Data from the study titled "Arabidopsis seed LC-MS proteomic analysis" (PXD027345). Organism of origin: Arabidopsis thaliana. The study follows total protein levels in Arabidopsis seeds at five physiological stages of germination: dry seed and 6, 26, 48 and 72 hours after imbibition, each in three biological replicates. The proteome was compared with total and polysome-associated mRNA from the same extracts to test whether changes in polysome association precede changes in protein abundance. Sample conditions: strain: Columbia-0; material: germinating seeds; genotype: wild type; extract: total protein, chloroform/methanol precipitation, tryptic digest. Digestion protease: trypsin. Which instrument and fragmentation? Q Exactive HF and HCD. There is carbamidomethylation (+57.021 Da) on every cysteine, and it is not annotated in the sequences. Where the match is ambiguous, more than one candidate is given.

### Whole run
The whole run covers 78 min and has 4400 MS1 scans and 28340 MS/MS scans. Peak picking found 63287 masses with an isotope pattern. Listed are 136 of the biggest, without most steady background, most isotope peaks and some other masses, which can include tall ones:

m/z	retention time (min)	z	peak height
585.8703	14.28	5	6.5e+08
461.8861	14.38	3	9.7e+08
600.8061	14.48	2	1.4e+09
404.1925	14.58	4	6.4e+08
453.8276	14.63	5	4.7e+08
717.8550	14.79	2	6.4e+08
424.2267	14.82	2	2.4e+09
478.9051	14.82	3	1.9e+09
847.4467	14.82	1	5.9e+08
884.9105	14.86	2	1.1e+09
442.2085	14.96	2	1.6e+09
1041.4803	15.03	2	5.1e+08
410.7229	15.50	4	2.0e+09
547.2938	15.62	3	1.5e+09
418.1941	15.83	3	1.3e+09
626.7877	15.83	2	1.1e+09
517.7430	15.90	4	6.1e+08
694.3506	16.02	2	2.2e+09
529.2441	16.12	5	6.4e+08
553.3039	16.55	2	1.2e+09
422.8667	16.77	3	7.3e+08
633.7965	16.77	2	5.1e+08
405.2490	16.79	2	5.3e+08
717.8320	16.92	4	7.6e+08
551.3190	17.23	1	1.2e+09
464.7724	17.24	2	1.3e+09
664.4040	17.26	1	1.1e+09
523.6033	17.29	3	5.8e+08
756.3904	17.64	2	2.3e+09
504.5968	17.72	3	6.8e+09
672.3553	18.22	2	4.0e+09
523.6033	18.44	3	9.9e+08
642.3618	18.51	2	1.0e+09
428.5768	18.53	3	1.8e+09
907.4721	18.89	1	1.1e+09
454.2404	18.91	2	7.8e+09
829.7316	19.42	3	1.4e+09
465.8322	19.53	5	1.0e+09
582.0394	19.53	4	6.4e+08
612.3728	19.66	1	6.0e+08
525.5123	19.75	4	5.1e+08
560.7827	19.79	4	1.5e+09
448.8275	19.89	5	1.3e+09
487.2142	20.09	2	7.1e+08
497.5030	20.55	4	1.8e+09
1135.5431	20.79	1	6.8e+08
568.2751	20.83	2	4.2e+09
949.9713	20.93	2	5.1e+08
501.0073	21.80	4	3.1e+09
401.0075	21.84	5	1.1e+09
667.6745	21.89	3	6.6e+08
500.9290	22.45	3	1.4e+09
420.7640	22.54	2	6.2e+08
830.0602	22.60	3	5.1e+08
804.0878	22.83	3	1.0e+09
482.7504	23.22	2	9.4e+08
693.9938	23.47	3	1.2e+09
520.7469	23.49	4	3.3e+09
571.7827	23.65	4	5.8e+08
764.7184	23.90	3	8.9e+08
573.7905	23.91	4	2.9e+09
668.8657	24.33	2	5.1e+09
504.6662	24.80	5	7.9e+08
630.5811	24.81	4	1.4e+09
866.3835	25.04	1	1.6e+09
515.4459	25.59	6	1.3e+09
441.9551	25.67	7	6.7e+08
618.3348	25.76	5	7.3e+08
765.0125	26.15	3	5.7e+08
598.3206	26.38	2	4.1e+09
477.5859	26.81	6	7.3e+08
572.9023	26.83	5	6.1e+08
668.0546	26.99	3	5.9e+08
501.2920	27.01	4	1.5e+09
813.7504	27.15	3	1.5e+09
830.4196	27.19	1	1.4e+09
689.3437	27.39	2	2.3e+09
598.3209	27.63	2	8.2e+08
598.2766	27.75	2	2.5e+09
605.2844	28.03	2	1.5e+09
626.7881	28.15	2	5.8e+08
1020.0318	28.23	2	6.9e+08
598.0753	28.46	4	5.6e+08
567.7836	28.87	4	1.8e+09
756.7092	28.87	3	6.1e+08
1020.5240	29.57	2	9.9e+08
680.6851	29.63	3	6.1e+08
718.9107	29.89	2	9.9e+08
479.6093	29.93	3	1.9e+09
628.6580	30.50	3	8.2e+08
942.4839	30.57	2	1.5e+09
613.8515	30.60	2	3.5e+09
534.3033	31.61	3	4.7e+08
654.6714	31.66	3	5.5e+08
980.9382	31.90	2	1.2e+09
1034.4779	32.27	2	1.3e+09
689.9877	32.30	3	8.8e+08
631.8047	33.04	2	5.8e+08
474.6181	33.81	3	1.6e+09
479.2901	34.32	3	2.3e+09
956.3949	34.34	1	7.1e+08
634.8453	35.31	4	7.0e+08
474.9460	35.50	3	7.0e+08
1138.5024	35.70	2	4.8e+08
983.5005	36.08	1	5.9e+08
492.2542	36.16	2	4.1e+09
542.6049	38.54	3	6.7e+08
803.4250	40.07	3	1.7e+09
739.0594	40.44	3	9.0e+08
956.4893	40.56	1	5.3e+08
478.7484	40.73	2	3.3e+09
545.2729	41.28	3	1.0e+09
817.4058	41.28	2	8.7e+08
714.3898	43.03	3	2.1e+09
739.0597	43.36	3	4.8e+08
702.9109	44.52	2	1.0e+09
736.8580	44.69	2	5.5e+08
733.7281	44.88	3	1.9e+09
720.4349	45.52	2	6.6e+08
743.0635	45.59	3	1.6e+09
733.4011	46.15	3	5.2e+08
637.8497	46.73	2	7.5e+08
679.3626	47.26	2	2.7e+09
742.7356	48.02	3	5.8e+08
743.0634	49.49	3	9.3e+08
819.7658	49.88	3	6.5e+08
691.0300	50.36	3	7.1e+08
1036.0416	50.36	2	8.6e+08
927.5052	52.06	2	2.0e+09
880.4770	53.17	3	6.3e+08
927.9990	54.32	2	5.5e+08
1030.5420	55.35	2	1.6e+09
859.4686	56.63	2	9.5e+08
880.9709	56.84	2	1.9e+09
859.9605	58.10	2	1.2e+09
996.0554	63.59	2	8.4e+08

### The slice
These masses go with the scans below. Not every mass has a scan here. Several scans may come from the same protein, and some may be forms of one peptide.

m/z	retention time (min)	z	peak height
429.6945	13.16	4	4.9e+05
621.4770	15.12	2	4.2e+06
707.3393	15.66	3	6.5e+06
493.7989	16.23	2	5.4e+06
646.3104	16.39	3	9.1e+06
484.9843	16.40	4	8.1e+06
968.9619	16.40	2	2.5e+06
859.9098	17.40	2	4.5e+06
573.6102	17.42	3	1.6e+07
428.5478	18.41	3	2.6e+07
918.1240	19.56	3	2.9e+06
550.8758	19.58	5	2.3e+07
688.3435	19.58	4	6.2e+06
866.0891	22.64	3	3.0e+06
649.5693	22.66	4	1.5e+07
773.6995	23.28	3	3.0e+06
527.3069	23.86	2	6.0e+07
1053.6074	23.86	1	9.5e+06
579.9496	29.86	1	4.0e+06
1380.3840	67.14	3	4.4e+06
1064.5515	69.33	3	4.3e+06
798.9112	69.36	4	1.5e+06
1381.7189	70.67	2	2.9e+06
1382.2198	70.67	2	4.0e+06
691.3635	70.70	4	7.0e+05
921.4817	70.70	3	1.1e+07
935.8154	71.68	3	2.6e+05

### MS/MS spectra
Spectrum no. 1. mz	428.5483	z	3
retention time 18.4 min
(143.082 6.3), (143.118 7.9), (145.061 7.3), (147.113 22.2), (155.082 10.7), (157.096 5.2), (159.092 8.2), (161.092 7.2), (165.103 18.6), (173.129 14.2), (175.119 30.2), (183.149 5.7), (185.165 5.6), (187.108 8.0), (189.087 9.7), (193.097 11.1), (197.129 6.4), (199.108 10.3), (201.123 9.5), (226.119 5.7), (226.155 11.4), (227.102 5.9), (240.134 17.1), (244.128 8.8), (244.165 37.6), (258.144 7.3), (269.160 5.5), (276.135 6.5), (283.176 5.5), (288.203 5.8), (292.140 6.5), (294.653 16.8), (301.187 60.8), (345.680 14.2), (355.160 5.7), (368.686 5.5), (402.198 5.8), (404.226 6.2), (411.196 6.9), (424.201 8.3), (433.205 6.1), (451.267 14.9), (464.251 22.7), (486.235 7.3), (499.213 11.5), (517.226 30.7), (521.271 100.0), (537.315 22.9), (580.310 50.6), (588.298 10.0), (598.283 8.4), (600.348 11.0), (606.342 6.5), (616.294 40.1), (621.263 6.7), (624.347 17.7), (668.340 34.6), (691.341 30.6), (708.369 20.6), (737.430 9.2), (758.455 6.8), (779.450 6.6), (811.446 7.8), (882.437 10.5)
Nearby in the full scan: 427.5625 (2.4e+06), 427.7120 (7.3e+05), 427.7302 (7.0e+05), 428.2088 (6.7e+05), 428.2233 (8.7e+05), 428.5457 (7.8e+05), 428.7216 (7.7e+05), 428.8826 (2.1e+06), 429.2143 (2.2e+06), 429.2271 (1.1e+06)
Candidate: GSEKDVFGYGPK
How sure: 0.99
From: hypothetical protein (AT9943_LOCUS9247, A0A7G2EGW6)
Peaks accounted for: b2 at 145.061; y1 at 147.113; int(GP) at 155.082; y2-H2O at 226.155; int(EK-H2O) at 240.134; int(KD) at 244.128; y2 at 244.165; int(EK) at 258.144; y3-H2O at 283.176; y3 at 301.187; b4 at 402.198; y8-NH3^2 at 433.205; y4 at 464.251; b5-H2O at 499.213; b5 at 517.226; y5 at 521.271; a6 at 588.298; b6-H2O at 598.283; b6 at 616.294; y6 at 668.340; y8 at 882.437

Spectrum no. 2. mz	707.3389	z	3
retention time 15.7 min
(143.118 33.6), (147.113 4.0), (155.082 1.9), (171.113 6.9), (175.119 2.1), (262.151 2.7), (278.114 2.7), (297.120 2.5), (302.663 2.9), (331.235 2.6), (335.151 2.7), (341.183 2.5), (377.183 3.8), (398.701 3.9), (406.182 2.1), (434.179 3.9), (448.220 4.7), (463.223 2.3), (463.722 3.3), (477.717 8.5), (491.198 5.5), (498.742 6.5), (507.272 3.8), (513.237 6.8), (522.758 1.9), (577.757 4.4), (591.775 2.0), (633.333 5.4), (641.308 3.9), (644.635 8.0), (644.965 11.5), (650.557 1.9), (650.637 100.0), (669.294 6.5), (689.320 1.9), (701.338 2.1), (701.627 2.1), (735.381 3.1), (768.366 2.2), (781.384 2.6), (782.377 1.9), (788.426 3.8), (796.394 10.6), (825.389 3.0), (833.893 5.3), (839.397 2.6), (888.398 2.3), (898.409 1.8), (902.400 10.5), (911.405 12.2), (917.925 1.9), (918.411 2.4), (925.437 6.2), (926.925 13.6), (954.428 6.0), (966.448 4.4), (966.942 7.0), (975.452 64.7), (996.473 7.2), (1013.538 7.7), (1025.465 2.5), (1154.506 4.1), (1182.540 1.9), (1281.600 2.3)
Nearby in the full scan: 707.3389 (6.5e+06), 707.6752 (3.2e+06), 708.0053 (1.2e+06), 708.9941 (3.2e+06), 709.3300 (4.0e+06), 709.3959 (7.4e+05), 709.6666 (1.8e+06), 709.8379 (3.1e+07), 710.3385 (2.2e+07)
Candidate: GIPGEGRGDVGEAEYGRGSEK
How sure: 0.99
From: hypothetical protein (AT9943_LOCUS9247, A0A7G2EGW6)
Peaks accounted for: a2 at 143.118; y1 at 147.113; int(PG) at 155.082; b2 at 171.113; y7^2 at 398.701; y8^2 at 463.223; y9^2 at 498.742; y11^2 at 591.775; y6 at 633.333; y12^2 at 641.308; y19^3 at 650.637; precursor-H2O^3 at 701.338; y7 at 796.394; y16^2 at 833.893; b9 at 839.397; y17^2 at 898.409; y18-H2O^2 at 917.925; y18-NH3^2 at 918.411; y8 at 925.437; y18^2 at 926.925; y19-H2O^2 at 966.448; y19-NH3^2 at 966.942; y19^2 at 975.452; y9 at 996.473; y11 at 1182.540; y12 at 1281.600

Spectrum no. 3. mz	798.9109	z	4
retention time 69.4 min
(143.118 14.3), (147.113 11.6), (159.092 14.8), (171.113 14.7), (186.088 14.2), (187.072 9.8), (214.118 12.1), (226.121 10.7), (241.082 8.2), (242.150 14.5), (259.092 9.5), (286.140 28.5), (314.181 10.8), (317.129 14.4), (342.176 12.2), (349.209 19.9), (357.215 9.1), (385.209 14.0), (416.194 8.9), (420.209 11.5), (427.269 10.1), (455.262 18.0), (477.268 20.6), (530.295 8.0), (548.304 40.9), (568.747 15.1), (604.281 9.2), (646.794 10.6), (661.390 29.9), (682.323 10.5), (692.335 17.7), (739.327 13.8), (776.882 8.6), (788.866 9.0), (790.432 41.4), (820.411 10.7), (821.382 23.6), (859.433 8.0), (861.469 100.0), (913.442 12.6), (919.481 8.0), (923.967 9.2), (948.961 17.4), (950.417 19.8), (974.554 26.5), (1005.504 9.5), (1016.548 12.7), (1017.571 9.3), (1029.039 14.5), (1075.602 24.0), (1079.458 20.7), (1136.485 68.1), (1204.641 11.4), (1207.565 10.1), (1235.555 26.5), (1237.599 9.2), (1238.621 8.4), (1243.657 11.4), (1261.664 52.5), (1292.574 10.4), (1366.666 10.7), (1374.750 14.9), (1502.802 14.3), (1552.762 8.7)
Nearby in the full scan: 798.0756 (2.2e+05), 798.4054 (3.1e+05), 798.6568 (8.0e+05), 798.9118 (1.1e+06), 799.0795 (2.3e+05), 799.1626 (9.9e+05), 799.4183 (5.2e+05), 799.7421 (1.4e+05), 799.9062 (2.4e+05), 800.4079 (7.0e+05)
Candidate: GSERYVEEEGVGAGGVLGAIGETIAEIAQTTK with an M+1 precursor
How sure: 0.99
From: hypothetical protein (AT9943_LOCUS9247, A0A7G2EGW6)
Peaks accounted for: int(LG-CO) at 143.118; y1 at 147.113; int(LG) at 171.113; int(GAG) at 186.088; int(EG) at 187.072; int(GVG) at 214.118; int(EE-H2O) at 241.082; int(LGA) at 242.150; int(EE) at 259.092; int(EGV) at 286.140; y3 at 349.209; int(AEIA) at 385.209; y4 at 477.268; y5-H2O at 530.295; y5 at 548.304; b10^2 at 568.747; b12^2 at 646.794; y6 at 661.390; b6 at 692.335; b15^2 at 739.327; b16^2 at 788.866; y7 at 790.432; b7 at 821.382; y8 at 861.469; b8 at 950.417; y9 at 974.554; y10 at 1075.602; b9 at 1079.458; b10 at 1136.485; y11 at 1204.641; a11 at 1207.565; b11 at 1235.555; y12-H2O at 1243.657; y12 at 1261.664; b12 at 1292.574; y13 at 1374.750; y15 at 1502.802

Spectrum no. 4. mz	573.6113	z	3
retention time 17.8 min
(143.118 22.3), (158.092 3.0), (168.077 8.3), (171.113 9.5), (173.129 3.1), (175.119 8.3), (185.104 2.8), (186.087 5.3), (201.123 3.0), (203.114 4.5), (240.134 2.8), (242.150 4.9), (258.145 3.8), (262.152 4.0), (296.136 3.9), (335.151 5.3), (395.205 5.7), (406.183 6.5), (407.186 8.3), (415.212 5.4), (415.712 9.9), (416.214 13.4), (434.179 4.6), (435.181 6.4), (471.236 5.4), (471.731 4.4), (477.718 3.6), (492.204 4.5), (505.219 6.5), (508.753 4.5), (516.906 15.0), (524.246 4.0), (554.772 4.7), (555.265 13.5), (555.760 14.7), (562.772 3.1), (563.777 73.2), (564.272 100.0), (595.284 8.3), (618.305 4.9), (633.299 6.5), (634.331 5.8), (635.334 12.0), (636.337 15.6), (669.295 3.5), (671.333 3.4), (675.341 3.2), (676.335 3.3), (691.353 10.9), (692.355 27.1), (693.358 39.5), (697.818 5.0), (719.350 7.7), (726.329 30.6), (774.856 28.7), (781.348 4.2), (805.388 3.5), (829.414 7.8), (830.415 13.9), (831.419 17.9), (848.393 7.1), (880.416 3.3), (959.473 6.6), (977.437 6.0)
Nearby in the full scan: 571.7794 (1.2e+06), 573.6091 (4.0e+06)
Relative to scan 2, the neutral mass is about 401.18 Da lighter. Shared peaks include that scan's b2. Shifted by that mass: that scan's y7 to 395.205 (y3 here), y8 to 524.246 (y4 here), y9 to 595.284 (y5 here), y11 to 781.348 (y7 here), y12 to 880.416 (y8 here).
Candidate: GIPGEGRGDVGEAEYGR
How sure: 0.99
From: hypothetical protein (AT9943_LOCUS9247, A0A7G2EGW6)
Peaks accounted for: a2 at 143.118; y1-NH3 at 158.092; b2 at 171.113; y1 at 175.119; y3 at 395.205; y15^3 at 516.906; y4 at 524.246; b12^2 at 562.772; y5 at 595.284; y12^2 at 633.299; y13^2 at 697.818; y14^2 at 726.329; y15^2 at 774.856; y7 at 781.348; y8 at 880.416; y9-H2O at 977.437

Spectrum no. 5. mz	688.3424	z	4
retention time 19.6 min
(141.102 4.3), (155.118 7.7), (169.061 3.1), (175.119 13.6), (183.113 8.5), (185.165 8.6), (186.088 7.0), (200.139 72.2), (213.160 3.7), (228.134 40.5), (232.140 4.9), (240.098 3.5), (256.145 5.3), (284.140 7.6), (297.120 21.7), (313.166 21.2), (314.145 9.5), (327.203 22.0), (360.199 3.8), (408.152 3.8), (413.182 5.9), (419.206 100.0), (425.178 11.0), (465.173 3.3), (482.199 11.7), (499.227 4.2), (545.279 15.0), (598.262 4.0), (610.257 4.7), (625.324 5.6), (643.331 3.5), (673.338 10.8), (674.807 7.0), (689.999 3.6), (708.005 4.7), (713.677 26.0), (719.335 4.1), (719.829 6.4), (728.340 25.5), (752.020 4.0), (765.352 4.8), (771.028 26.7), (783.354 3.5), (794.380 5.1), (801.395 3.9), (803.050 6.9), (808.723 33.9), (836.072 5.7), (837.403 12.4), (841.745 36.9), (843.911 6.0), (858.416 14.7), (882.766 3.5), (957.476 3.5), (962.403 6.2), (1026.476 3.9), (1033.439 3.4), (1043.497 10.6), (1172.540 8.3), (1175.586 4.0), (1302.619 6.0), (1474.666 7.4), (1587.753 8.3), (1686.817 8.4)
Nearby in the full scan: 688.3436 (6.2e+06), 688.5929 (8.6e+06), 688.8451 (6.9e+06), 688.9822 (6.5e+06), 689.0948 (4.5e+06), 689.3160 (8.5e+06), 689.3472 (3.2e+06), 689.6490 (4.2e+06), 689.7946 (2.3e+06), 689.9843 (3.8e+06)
Candidate: NIVIGDAPVRTHEHGTTDPDYMRR
How sure: 0.90
From: hypothetical protein (AT9943_LOCUS9247, A0A7G2EGW6)
Peaks accounted for: y1 at 175.119; int(IV-CO) at 185.165; a2 at 200.139; int(IV) at 213.160; b2 at 228.134; y4^2 at 313.166; b3 at 327.203; y6^2 at 419.206; int(EHGT) at 425.178; y4 at 625.324; y11^2 at 674.807; y17^3 at 689.999; y18^3 at 713.677; y19^3 at 752.020; y20^3 at 771.028; y21^3 at 808.723; y6 at 837.403; y22^3 at 841.745; b18^2 at 957.476

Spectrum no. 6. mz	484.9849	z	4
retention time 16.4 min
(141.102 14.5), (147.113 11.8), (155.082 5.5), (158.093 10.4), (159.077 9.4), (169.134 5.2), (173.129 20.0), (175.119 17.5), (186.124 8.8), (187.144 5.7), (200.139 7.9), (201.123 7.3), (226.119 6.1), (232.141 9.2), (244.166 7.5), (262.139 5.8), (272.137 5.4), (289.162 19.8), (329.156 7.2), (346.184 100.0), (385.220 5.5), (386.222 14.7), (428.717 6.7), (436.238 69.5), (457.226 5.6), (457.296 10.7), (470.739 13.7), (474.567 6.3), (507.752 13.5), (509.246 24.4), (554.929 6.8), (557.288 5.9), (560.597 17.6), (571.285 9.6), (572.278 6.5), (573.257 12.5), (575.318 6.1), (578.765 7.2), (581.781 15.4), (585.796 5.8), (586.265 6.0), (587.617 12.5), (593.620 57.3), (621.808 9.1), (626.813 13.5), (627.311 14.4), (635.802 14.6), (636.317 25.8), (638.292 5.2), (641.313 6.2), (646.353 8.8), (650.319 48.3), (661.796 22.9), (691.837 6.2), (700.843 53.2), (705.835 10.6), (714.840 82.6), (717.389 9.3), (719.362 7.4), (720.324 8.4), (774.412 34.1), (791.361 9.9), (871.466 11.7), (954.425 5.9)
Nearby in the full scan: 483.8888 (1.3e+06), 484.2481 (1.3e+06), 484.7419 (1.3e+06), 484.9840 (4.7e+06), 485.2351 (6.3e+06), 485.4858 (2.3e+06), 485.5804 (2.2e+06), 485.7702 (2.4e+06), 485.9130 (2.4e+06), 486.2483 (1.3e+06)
Candidate: GTVEEARRDVGEEYGGGR
How sure: 0.99
From: hypothetical protein (AT9943_LOCUS9247, A0A7G2EGW6)
Peaks accounted for: y1-NH3 at 158.093; b2 at 159.077; int(TV-CO) at 173.129; y1 at 175.119; int(TV) at 201.123; y2 at 232.141; y3-NH3 at 272.137; y3 at 289.162; y4-NH3 at 329.156; y4 at 346.184; y13^3 at 474.567; b9^2 at 507.752; y5 at 509.246; b10^2 at 557.288; y15^3 at 560.597; b11^2 at 585.796; y16^3 at 593.620; y6 at 638.292; b12-H2O^2 at 641.313; b12^2 at 650.319; b13-H2O^2 at 705.835; b13^2 at 714.840
Probably co-isolated: VPGAAEASIR (2+), giving y5 at 575.318; y6 at 646.353; y7 at 717.389; y8 at 774.412; y9 at 871.466

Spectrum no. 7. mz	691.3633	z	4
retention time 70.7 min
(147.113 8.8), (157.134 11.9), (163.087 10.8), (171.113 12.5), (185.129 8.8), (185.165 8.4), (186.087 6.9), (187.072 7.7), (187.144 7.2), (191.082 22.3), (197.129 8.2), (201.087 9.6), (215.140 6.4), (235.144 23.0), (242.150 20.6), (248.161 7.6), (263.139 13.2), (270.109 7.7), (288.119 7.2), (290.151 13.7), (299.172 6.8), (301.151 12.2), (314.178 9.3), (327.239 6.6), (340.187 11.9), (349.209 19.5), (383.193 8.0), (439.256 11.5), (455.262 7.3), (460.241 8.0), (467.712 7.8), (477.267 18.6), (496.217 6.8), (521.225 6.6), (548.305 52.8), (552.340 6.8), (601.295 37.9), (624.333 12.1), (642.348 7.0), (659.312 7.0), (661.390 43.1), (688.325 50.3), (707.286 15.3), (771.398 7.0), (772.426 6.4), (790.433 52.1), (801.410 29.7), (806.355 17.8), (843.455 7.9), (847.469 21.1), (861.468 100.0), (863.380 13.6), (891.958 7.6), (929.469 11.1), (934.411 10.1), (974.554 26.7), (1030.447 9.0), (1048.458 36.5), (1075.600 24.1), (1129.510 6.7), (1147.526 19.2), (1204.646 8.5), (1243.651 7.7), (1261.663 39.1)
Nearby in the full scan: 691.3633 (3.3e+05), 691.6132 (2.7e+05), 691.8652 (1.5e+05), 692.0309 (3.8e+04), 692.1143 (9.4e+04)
Candidate: YVEEEGVGAGGVLGAIGETIAEIAQTTK
How sure: 0.99
From: hypothetical protein (AT9943_LOCUS9247, A0A7G2EGW6)
Peaks accounted for: y1 at 147.113; int(AI-CO) at 157.134; int(LG) at 171.113; int(AI) at 185.129; int(GAG) at 186.087; int(EG) at 187.072; int(TI-CO) at 187.144; int(TI-H2O) at 197.129; int(AE) at 201.087; int(TI) at 215.140; a2 at 235.144; int(LGA) at 242.150; y2 at 248.161; b2 at 263.139; int(GET-H2O) at 270.109; int(GET) at 288.119; int(GAIG) at 299.172; int(AQT) at 301.151; y3 at 349.209; y4-NH3 at 460.241; y4 at 477.267; b4 at 521.225; y5 at 548.305; y6 at 661.390; b6 at 707.286; y7-H2O at 772.426; y7 at 790.433; b7 at 806.355; y8-H2O at 843.455; y8 at 861.468; b8 at 863.380; b9 at 934.411; y9 at 974.554; b11-H2O at 1030.447; b11 at 1048.458; y10 at 1075.600; b12-H2O at 1129.510; b12 at 1147.526; y11 at 1204.646; y12-H2O at 1243.651; y12 at 1261.663

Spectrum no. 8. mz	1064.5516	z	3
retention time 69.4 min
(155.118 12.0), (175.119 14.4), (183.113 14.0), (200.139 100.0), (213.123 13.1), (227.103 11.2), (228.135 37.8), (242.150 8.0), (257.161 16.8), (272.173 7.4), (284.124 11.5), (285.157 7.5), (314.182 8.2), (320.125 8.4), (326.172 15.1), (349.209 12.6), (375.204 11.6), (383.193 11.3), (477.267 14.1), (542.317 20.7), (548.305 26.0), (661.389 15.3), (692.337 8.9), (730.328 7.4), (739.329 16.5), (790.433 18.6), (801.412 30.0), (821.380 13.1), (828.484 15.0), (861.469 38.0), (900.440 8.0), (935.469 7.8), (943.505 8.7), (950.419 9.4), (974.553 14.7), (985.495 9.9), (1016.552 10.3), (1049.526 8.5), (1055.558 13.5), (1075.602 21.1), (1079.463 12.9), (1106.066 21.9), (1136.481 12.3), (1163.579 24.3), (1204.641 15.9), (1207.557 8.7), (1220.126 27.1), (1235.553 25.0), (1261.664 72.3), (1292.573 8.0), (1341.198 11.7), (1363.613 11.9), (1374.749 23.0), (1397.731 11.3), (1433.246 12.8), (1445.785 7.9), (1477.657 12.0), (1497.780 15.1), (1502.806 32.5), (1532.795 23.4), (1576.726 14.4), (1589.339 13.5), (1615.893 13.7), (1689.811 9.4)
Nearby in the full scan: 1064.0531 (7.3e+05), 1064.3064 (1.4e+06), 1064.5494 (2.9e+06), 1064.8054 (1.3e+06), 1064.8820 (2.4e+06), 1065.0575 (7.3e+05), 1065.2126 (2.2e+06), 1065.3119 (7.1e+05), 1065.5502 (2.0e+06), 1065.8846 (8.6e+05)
Compared with scan 7, this peptide measures about 429.21 Da heavier. The peaks in common include scan 7's y5, y6, y7, y8, y9, y10, y11 and y12. Moved by the same mass: that scan's b2 to 692.337 (b6 here), b4 to 950.419 (b8 here), b6 to 1136.481 (b10 here), b7 to 1235.553 (b11 here), b8 to 1292.573 (b12 here).
Candidate: GSERYVEEEGVGAGGVLGAIGETIAEIAQTTK
How sure: 0.90
From: hypothetical protein (AT9943_LOCUS9247, A0A7G2EGW6)
Peaks accounted for: int(VGA) at 228.135; int(LGA) at 242.150; int(GVGA) at 285.157; y3 at 349.209; y4 at 477.267; y5 at 548.305; y6 at 661.389; b6 at 692.337; b15-H2O^2 at 730.328; b15^2 at 739.329; y7 at 790.433; b7 at 821.380; y8 at 861.469; b19-H2O^2 at 900.440; b8 at 950.419; y9 at 974.553; b21-H2O^2 at 985.495; y10 at 1075.602; b9 at 1079.463; b10 at 1136.481; y11 at 1204.641; a11 at 1207.557; b11 at 1235.553; y12 at 1261.664; b12 at 1292.573; b13 at 1363.613; y13 at 1374.749; y14 at 1445.785; b15 at 1477.657; y15 at 1502.806; b16 at 1576.726; y16 at 1615.893; b17 at 1689.811

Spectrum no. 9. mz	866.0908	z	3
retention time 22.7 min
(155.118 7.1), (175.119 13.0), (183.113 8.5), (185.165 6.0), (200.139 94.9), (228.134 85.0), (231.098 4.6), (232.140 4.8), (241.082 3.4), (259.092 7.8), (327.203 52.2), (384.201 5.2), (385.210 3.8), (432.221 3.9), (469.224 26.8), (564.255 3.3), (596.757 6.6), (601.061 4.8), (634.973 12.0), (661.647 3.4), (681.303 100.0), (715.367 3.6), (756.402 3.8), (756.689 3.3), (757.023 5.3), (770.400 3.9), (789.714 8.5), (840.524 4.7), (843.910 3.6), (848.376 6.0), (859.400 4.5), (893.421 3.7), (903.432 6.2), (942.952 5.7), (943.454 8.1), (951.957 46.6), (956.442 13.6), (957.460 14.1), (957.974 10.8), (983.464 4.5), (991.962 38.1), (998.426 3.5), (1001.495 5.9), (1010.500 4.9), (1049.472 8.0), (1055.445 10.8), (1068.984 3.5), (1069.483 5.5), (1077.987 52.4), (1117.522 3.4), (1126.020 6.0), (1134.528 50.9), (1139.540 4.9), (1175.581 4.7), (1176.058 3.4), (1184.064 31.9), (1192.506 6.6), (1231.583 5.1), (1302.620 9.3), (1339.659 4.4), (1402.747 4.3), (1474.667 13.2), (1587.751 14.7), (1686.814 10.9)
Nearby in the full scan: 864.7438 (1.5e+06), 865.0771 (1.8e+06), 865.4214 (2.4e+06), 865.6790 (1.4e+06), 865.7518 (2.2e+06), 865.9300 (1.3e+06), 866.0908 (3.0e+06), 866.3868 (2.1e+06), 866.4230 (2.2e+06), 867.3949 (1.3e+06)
Candidate: NIVIGDAPVRTHEHGTTDPDYMR with an M+2 precursor
How sure: 0.99
From: hypothetical protein (AT9943_LOCUS9247, A0A7G2EGW6)
Peaks accounted for: y1 at 175.119; a2 at 200.139; b2 at 228.134; b3 at 327.203; int(VIGD) at 385.210; y3 at 469.224; y10^2 at 596.757; y5 at 681.303; y20^3 at 756.689; y20^3 iso1 at 757.023; b14^2 at 770.400; y21^3 at 789.714; y16^2 at 956.442; y17^2 at 991.962; y8 at 998.426; y18^2 at 1049.472; y9 at 1055.445; y19-H2O^2 at 1068.984; y19-H2O^2 iso1 at 1069.483; y19^2 at 1077.987; y20-NH3^2 at 1126.020; y20^2 at 1134.528; y21^2 at 1184.064; y10 at 1192.506; b13 at 1402.747

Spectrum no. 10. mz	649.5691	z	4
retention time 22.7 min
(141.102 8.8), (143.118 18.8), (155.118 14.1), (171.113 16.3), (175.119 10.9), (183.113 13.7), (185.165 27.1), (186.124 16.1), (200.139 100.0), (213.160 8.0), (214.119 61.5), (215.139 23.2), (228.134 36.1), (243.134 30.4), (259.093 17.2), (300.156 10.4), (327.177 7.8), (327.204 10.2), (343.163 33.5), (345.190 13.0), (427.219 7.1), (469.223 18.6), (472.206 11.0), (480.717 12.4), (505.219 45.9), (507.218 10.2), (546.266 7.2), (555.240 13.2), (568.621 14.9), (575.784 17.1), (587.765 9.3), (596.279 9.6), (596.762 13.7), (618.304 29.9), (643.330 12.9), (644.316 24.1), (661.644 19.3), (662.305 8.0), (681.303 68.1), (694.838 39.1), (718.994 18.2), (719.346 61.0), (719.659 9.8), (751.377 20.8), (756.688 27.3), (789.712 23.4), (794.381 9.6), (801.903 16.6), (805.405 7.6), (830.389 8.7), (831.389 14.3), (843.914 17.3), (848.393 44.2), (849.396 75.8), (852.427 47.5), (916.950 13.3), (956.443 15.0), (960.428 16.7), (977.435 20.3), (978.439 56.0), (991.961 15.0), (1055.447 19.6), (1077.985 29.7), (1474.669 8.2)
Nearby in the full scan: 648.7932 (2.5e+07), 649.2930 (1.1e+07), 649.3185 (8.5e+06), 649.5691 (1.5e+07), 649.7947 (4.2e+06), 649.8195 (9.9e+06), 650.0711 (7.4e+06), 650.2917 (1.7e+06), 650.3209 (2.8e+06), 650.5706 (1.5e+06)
Candidate: NIVIGDAPVRTHEHGTTDPDYMR with an M+1 precursor
How sure: 0.90
From: hypothetical protein (AT9943_LOCUS9247, A0A7G2EGW6)
Peaks accounted for: y1 at 175.119; a2 at 200.139; b2 at 228.134; b3 at 327.204; y3 at 469.223; int(THEH) at 505.219; y10^2 at 596.762; y17^3 at 661.644; y5 at 681.303; y19^3 at 718.994; y20^3 at 756.688; y21^3 at 789.712; y16^2 at 956.443; y17^2 at 991.961; y9 at 1055.447; y19^2 at 1077.985

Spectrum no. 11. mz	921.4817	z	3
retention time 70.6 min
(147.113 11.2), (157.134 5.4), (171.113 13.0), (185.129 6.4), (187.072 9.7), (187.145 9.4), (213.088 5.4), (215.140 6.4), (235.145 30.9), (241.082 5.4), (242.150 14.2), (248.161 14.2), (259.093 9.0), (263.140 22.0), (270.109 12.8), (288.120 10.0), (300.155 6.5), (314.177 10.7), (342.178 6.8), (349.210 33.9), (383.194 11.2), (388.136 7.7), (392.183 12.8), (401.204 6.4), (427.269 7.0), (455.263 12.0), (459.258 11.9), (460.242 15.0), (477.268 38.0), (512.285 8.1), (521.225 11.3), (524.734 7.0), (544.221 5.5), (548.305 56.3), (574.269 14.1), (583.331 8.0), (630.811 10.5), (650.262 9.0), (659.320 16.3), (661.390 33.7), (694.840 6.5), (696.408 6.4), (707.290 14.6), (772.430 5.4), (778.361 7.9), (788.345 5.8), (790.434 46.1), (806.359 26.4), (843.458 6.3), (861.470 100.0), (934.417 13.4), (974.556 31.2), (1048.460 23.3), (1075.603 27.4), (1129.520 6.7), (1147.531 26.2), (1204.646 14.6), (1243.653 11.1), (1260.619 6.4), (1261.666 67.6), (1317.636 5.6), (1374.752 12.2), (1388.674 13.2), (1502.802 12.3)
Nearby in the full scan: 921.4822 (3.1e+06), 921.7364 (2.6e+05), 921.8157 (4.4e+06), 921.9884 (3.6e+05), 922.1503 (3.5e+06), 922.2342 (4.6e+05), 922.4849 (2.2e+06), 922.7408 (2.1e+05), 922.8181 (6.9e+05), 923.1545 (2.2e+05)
The same neutral mass as scan 7, at another charge and at about the same time. Shared peaks include that scan's y5, y6, y7, y8, y9, y10, y11 and y12.
Candidate: YVEEEGVGAGGVLGAIGETIAEIAQTTK
How sure: 0.99
From: hypothetical protein (AT9943_LOCUS9247, A0A7G2EGW6)
Peaks accounted for: y1 at 147.113; int(AI-CO) at 157.134; int(LG) at 171.113; int(AI) at 185.129; int(EG) at 187.072; int(TI-CO) at 187.145; int(TI) at 215.140; a2 at 235.145; int(EE-H2O) at 241.082; int(LGA) at 242.150; y2 at 248.161; int(EE) at 259.093; b2 at 263.140; int(GET-H2O) at 270.109; int(GET) at 288.120; int(IGE) at 300.155; y3 at 349.210; int(EEE) at 388.136; b3 at 392.183; int(IGET) at 401.204; y4-H2O at 459.258; y4-NH3 at 460.242; y4 at 477.268; b4 at 521.225; y5 at 548.305; b5 at 650.262; y6 at 661.390; b6 at 707.290; y7-H2O at 772.430; a7 at 778.361; b7-H2O at 788.345; y7 at 790.434; b7 at 806.359; y8-H2O at 843.458; y8 at 861.470; b9 at 934.417; y9 at 974.556; b11 at 1048.460; y10 at 1075.603; b12-H2O at 1129.520; b12 at 1147.531; y11 at 1204.646; y12-H2O at 1243.653; b13 at 1260.619; y12 at 1261.666; b14 at 1317.636; y13 at 1374.752; b15 at 1388.674; y15 at 1502.802

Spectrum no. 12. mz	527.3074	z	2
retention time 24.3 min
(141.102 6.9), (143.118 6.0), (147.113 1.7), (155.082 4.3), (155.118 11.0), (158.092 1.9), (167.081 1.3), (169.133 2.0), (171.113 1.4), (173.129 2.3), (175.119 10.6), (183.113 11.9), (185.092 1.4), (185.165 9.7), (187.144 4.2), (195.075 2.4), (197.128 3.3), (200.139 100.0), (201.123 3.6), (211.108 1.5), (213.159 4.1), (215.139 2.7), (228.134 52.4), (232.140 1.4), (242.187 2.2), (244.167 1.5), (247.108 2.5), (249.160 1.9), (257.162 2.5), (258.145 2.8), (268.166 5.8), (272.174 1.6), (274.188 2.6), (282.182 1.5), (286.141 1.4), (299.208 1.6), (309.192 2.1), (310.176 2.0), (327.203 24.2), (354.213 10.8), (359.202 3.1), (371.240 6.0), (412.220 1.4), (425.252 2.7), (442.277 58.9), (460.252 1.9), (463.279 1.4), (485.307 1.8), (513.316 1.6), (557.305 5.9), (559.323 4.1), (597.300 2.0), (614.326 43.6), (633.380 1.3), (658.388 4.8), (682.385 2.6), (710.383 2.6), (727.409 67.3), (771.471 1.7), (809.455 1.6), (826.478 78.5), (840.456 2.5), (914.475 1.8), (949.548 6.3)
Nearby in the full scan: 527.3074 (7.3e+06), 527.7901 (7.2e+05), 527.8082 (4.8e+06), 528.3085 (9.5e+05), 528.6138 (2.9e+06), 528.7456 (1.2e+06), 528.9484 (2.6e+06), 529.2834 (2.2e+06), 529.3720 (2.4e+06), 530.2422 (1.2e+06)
Against scan 5, the neutral mass is about 1696.74 Da lighter. The peaks in common include scan 5's b2, b3 and y1.
Candidate: NIVIGDAPVR
How sure: 0.99
From: hypothetical protein (AT9943_LOCUS9247, A0A7G2EGW6)
Peaks accounted for: int(IG-CO) at 143.118; y1-NH3 at 158.092; int(PV-CO) at 169.133; int(IG) at 171.113; y1 at 175.119; int(IV-CO) at 185.165; int(PV) at 197.128; a2 at 200.139; b2-NH3 at 211.108; int(IV) at 213.159; b2 at 228.134; y2-NH3 at 257.162; int(APV) at 268.166; y2 at 274.188; int(IGD) at 286.141; a3 at 299.208; b3-H2O at 309.192; b3-NH3 at 310.176; b3 at 327.203; y3-NH3 at 354.213; y3 at 371.240; y4-NH3 at 425.252; y4 at 442.277; y5 at 557.305; y6-NH3 at 597.300; y6 at 614.326; y7-NH3 at 710.383; y7 at 727.409; y8-NH3 at 809.455; y8 at 826.478

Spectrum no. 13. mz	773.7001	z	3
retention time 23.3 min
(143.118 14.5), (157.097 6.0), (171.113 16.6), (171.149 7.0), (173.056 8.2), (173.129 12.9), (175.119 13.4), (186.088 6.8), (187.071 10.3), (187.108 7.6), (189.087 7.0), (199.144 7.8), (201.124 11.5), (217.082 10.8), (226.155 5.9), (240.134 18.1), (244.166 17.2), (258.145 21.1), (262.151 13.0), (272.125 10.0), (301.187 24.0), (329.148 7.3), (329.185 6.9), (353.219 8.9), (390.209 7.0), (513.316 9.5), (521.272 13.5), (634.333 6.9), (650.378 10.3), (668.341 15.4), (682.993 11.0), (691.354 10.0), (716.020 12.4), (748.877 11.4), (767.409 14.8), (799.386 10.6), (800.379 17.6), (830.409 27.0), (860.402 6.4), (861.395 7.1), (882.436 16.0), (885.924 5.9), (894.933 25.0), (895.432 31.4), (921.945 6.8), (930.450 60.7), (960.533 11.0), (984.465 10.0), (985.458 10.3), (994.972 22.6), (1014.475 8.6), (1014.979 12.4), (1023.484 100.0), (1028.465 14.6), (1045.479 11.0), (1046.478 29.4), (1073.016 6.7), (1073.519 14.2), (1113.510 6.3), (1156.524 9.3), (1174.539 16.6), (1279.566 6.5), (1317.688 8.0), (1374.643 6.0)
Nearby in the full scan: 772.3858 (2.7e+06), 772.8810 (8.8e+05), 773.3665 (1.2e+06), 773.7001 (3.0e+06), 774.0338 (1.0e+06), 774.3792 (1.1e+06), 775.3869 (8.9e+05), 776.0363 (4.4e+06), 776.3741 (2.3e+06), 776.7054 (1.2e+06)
Candidate: GDVGEAEYGRGSEKDVFGYGPK with an M+2 precursor
How sure: 0.99
From: hypothetical protein (AT9943_LOCUS9247, A0A7G2EGW6)
Peaks accounted for: int(VG) at 157.097; b2 at 173.056; int(GE) at 187.071; int(SE-CO) at 189.087; int(SE) at 217.082; y2-H2O at 226.155; int(EK-H2O) at 240.134; y2 at 244.166; int(EK) at 258.145; b3 at 272.125; y3 at 301.187; b4 at 329.148; y5 at 521.272; y6 at 668.341; y14^2 at 748.877; y7 at 767.409; y15^2 at 830.409; y8 at 882.436; y16-H2O^2 at 885.924; y16^2 at 894.933; y16^2 iso1 at 895.432; y17-NH3^2 at 921.945; y17^2 at 930.450; y18^2 at 994.972; y19-H2O^2 at 1014.475; y19-NH3^2 at 1014.979; y19^2 at 1023.484; b20-H2O^2 at 1028.465; y20^2 at 1073.016; y20^2 iso1 at 1073.519

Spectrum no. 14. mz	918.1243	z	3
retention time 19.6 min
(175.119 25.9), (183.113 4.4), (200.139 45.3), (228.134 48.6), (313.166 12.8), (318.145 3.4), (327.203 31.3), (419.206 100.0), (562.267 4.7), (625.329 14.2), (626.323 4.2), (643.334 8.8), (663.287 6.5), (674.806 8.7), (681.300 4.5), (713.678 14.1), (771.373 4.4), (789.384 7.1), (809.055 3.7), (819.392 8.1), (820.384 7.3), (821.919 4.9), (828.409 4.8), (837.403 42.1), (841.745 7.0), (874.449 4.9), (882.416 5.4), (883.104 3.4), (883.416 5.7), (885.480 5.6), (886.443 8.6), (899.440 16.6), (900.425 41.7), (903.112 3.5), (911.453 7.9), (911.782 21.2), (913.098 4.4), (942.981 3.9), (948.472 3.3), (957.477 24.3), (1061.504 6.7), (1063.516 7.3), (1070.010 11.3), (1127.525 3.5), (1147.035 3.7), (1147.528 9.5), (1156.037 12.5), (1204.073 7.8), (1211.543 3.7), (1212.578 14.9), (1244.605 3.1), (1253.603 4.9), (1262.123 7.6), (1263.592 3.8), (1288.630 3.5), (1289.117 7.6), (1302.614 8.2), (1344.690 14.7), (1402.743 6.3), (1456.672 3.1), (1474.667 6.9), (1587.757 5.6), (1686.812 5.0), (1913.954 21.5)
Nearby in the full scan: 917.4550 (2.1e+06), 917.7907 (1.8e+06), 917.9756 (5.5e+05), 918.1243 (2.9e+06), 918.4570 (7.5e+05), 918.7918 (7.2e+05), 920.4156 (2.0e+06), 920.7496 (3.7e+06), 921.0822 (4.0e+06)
Candidate: NIVIGDAPVRTHEHGTTDPDYMRR with an M+2 precursor
How sure: 0.90
From: hypothetical protein (AT9943_LOCUS9247, A0A7G2EGW6)
Peaks accounted for: y1 at 175.119; a2 at 200.139; b2 at 228.134; y4^2 at 313.166; b3 at 327.203; y6^2 at 419.206; y4 at 625.329; y11^2 at 674.806; y6-H2O at 819.392; y6-NH3 at 820.384; y6 at 837.403; y22^3 at 841.745; precursor-H2O^3 at 911.453; precursor-NH3^3 at 911.782; b18-H2O^2 at 948.472; b18^2 at 957.477; y18-NH3^2 at 1061.504; b20^2 at 1063.516; y18^2 at 1070.010; y19^2 at 1127.525; y20-H2O^2 at 1147.035; y20-NH3^2 at 1147.528; y20^2 at 1156.037; y21-NH3^2 at 1204.073; y10 at 1211.543; y21^2 at 1212.578; y22-NH3^2 at 1253.603; y22^2 at 1262.123; b23^2 at 1288.630; b13 at 1402.743; b18 at 1913.954

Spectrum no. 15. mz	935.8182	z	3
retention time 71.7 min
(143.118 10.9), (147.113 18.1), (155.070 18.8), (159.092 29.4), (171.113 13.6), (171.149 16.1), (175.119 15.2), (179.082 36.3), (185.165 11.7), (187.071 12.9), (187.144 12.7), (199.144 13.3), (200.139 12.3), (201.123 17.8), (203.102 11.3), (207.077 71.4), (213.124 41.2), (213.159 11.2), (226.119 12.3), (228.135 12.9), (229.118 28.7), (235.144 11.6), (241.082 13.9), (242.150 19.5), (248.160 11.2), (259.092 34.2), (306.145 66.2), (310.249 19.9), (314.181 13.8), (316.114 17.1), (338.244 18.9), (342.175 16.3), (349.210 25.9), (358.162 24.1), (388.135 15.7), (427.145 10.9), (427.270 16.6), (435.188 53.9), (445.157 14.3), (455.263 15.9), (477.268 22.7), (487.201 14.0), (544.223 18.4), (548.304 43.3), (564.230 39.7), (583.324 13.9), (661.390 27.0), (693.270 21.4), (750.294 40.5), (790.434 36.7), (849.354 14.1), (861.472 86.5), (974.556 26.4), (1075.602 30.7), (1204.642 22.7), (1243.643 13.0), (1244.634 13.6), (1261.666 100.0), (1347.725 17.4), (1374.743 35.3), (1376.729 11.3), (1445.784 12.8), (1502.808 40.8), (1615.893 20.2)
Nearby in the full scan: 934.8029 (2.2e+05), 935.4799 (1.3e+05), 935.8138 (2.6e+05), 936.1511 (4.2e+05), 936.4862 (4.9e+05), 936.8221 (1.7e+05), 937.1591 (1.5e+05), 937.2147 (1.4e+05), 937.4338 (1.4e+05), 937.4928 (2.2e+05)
Relative to scan 7, this peptide measures about 43.01 Da heavier. The peaks in common include that scan's y5, y6, y7, y8, y9, y10, y11 and y12. Shifted by that mass: that scan's b2 to 306.145, b4 to 564.230, b6 to 750.294, b7 to 849.354.
Candidate: (+43.01)-YVEEEGVGAGGVLGAIGETIAEIAQTTK
How sure: 0.90
From: hypothetical protein (AT9943_LOCUS9247, A0A7G2EGW6)
Peaks accounted for: int(LG-CO) at 143.118; y1 at 147.113; int(LG) at 171.113; a1 at 179.082; int(VL-CO) at 185.165; int(EG) at 187.071; int(VE-CO) at 201.123; int(TT) at 203.102; b1 at 207.077; int(VL) at 213.159; int(VGA) at 228.135; int(VE) at 229.118; int(EE-H2O) at 241.082; int(LGA) at 242.150; y2 at 248.160; int(EE) at 259.092; b2 at 306.145; int(EEG) at 316.114; y3 at 349.210; int(VEE) at 358.162; int(EEE) at 388.135; b3 at 435.188; int(EEEG) at 445.157; y4 at 477.268; int(VEEE) at 487.201; y5 at 548.304; b4 at 564.230; y6 at 661.390; b5 at 693.270; b6 at 750.294; y7 at 790.434; b7 at 849.354; y8 at 861.472; y9 at 974.556; y10 at 1075.602; y11 at 1204.642; y12-H2O at 1243.643; y12-NH3 at 1244.634; y12 at 1261.666; y13 at 1374.743; y14 at 1445.784; y15 at 1502.808; y16 at 1615.893

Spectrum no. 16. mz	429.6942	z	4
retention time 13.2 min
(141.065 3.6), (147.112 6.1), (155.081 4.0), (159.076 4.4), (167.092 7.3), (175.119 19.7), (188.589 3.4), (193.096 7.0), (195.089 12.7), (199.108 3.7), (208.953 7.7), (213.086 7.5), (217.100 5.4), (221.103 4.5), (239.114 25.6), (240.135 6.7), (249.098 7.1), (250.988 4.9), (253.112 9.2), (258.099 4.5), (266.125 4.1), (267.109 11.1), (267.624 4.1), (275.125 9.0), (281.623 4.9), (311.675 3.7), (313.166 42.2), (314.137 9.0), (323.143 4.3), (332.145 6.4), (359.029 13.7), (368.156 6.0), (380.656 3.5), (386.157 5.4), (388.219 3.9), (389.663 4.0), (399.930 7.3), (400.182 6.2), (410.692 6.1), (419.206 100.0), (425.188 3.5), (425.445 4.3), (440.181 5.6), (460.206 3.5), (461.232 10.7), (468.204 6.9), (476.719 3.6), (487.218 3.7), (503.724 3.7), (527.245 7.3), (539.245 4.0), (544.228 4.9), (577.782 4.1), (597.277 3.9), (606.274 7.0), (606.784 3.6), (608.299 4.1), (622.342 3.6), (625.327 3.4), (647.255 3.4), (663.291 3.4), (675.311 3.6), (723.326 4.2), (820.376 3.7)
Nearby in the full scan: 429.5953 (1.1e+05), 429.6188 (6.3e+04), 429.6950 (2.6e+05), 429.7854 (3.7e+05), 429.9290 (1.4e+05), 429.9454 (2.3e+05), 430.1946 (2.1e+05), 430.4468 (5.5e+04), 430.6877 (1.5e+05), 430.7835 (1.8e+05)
Relative to scan 5, this peptide measures about 1034.59 Da lighter. Shared peaks include scan 5's y1, y4, y4^2 and y6^2. Moved by the same mass, divided by the ion's charge: that scan's b18^2 to 440.181 (b8^2 here).
Candidate: THEHGTTDPDYMRR
How sure: 0.99
From: hypothetical protein (AT9943_LOCUS9247, A0A7G2EGW6)
Peaks accounted for: int(GT-H2O) at 141.065; int(GT) at 159.076; int(HG-CO) at 167.092; y1 at 175.119; int(HG) at 195.089; int(DP) at 213.086; b2-H2O at 221.103; b2 at 239.114; int(HE-H2O) at 249.098; b4^2 at 253.112; int(HE) at 267.109; b5^2 at 281.623; y4^2 at 313.166; int(TDP) at 314.137; b6-H2O^2 at 323.143; b6^2 at 332.145; b3 at 368.156; y6-NH3^2 at 410.692; y6^2 at 419.206; precursor-H2O^4 at 425.188; precursor-NH3^4 at 425.445; b8^2 at 440.181; y7-NH3^2 at 468.204; y7^2 at 476.719; y8^2 at 527.245; b5-H2O at 544.228; y10-H2O^2 at 597.277; y10^2 at 606.274; y4-NH3 at 608.299; y4 at 625.327; b6 at 663.291; y5-NH3 at 723.326; y6-NH3 at 820.376

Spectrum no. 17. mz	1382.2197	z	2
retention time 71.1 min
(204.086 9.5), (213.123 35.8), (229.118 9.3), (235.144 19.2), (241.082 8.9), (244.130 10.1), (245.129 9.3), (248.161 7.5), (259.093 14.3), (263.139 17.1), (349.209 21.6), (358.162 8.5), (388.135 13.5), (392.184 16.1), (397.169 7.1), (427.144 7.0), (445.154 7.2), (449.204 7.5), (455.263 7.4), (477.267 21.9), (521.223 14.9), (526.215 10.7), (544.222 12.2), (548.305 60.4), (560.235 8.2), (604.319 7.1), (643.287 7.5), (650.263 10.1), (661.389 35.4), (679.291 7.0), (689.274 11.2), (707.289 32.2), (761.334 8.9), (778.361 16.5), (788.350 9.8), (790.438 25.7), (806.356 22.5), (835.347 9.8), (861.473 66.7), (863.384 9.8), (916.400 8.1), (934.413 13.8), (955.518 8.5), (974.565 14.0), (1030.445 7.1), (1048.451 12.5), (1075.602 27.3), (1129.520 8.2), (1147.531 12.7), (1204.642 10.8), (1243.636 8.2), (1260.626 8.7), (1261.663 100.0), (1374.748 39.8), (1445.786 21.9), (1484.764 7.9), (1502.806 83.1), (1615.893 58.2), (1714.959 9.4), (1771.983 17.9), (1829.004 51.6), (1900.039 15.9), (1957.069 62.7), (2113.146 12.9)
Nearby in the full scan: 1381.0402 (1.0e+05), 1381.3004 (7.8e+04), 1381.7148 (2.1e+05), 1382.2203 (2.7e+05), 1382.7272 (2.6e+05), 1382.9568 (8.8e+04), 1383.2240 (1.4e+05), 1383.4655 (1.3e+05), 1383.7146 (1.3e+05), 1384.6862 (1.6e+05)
Candidate: YVEEEGVGAGGVLGAIGETIAEIAQTTK with an M+1 precursor
How sure: 0.99
From: hypothetical protein (AT9943_LOCUS9247, A0A7G2EGW6)
Peaks accounted for: int(VE) at 229.118; a2 at 235.144; int(EE-H2O) at 241.082; b2-H2O at 245.129; y2 at 248.161; int(EE) at 259.093; b2 at 263.139; y3 at 349.209; int(VEE) at 358.162; int(EEE) at 388.135; b3 at 392.184; int(EEEG) at 445.154; y4 at 477.267; b4 at 521.223; y5 at 548.305; b5 at 650.263; y6 at 661.389; a6 at 679.291; b6-H2O at 689.274; b6 at 707.289; a7 at 778.361; b7-H2O at 788.350; y7 at 790.438; b7 at 806.356; y8 at 861.473; b8 at 863.384; b9-H2O at 916.400; b9 at 934.413; b11-H2O at 1030.445; b11 at 1048.451; y10 at 1075.602; b12-H2O at 1129.520; b12 at 1147.531; y11 at 1204.642; y12 at 1261.663; y13 at 1374.748; y14 at 1445.786; y15 at 1502.806; y16 at 1615.893; y17 at 1714.959; y18 at 1771.983; y19 at 1829.004; y20 at 1900.039; y21 at 1957.069; y23 at 2113.146

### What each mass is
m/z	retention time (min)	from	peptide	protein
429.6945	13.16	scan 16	THEHGTTDPDYMRR	hypothetical protein (A0A7G2EGW6)
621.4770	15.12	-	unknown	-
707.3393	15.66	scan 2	GIPGEGRGDVGEAEYGRGSEK	hypothetical protein (A0A7G2EGW6)
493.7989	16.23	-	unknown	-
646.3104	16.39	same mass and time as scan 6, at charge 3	GTVEEARRDVGEEYGGGR	hypothetical protein (A0A7G2EGW6)
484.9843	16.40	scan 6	GTVEEARRDVGEEYGGGR	hypothetical protein (A0A7G2EGW6)
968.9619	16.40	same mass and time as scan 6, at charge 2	GTVEEARRDVGEEYGGGR	hypothetical protein (A0A7G2EGW6)
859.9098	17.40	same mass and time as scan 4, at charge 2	GIPGEGRGDVGEAEYGR	hypothetical protein (A0A7G2EGW6)
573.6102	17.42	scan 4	GIPGEGRGDVGEAEYGR	hypothetical protein (A0A7G2EGW6)
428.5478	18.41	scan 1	GSEKDVFGYGPK	hypothetical protein (A0A7G2EGW6)
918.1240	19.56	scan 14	NIVIGDAPVRTHEHGTTDPDYMRR with an M+2 precursor	hypothetical protein (A0A7G2EGW6)
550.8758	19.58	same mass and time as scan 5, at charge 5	NIVIGDAPVRTHEHGTTDPDYMRR	hypothetical protein (A0A7G2EGW6)
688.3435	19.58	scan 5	NIVIGDAPVRTHEHGTTDPDYMRR	hypothetical protein (A0A7G2EGW6)
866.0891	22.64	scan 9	NIVIGDAPVRTHEHGTTDPDYMR with an M+2 precursor	hypothetical protein (A0A7G2EGW6)
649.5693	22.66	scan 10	NIVIGDAPVRTHEHGTTDPDYMR with an M+1 precursor	hypothetical protein (A0A7G2EGW6)
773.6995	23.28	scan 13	GDVGEAEYGRGSEKDVFGYGPK with an M+2 precursor	hypothetical protein (A0A7G2EGW6)
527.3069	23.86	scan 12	NIVIGDAPVR	hypothetical protein (A0A7G2EGW6)
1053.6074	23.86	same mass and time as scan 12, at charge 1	NIVIGDAPVR	hypothetical protein (A0A7G2EGW6)
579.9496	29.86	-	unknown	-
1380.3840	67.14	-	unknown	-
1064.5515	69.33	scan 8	GSERYVEEEGVGAGGVLGAIGETIAEIAQTTK	hypothetical protein (A0A7G2EGW6)
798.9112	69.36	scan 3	GSERYVEEEGVGAGGVLGAIGETIAEIAQTTK with an M+1 precursor	hypothetical protein (A0A7G2EGW6)
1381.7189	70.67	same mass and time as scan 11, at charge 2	YVEEEGVGAGGVLGAIGETIAEIAQTTK	hypothetical protein (A0A7G2EGW6)
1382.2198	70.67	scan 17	YVEEEGVGAGGVLGAIGETIAEIAQTTK with an M+1 precursor	hypothetical protein (A0A7G2EGW6)
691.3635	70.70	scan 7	YVEEEGVGAGGVLGAIGETIAEIAQTTK	hypothetical protein (A0A7G2EGW6)
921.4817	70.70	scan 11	YVEEEGVGAGGVLGAIGETIAEIAQTTK	hypothetical protein (A0A7G2EGW6)
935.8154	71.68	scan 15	(+43.01)-YVEEEGVGAGGVLGAIGETIAEIAQTTK	hypothetical protein (A0A7G2EGW6)

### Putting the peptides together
- Scans 1, 2, 3, 4, 5, 6, 7, 8, 9, 10, 11, 12, 13, 14, 15, 16 and 17: 11 peptides of hypothetical protein (AT9943_LOCUS9247, A0A7G2EGW6). These scans cover residues 850-952 of its 957 residues.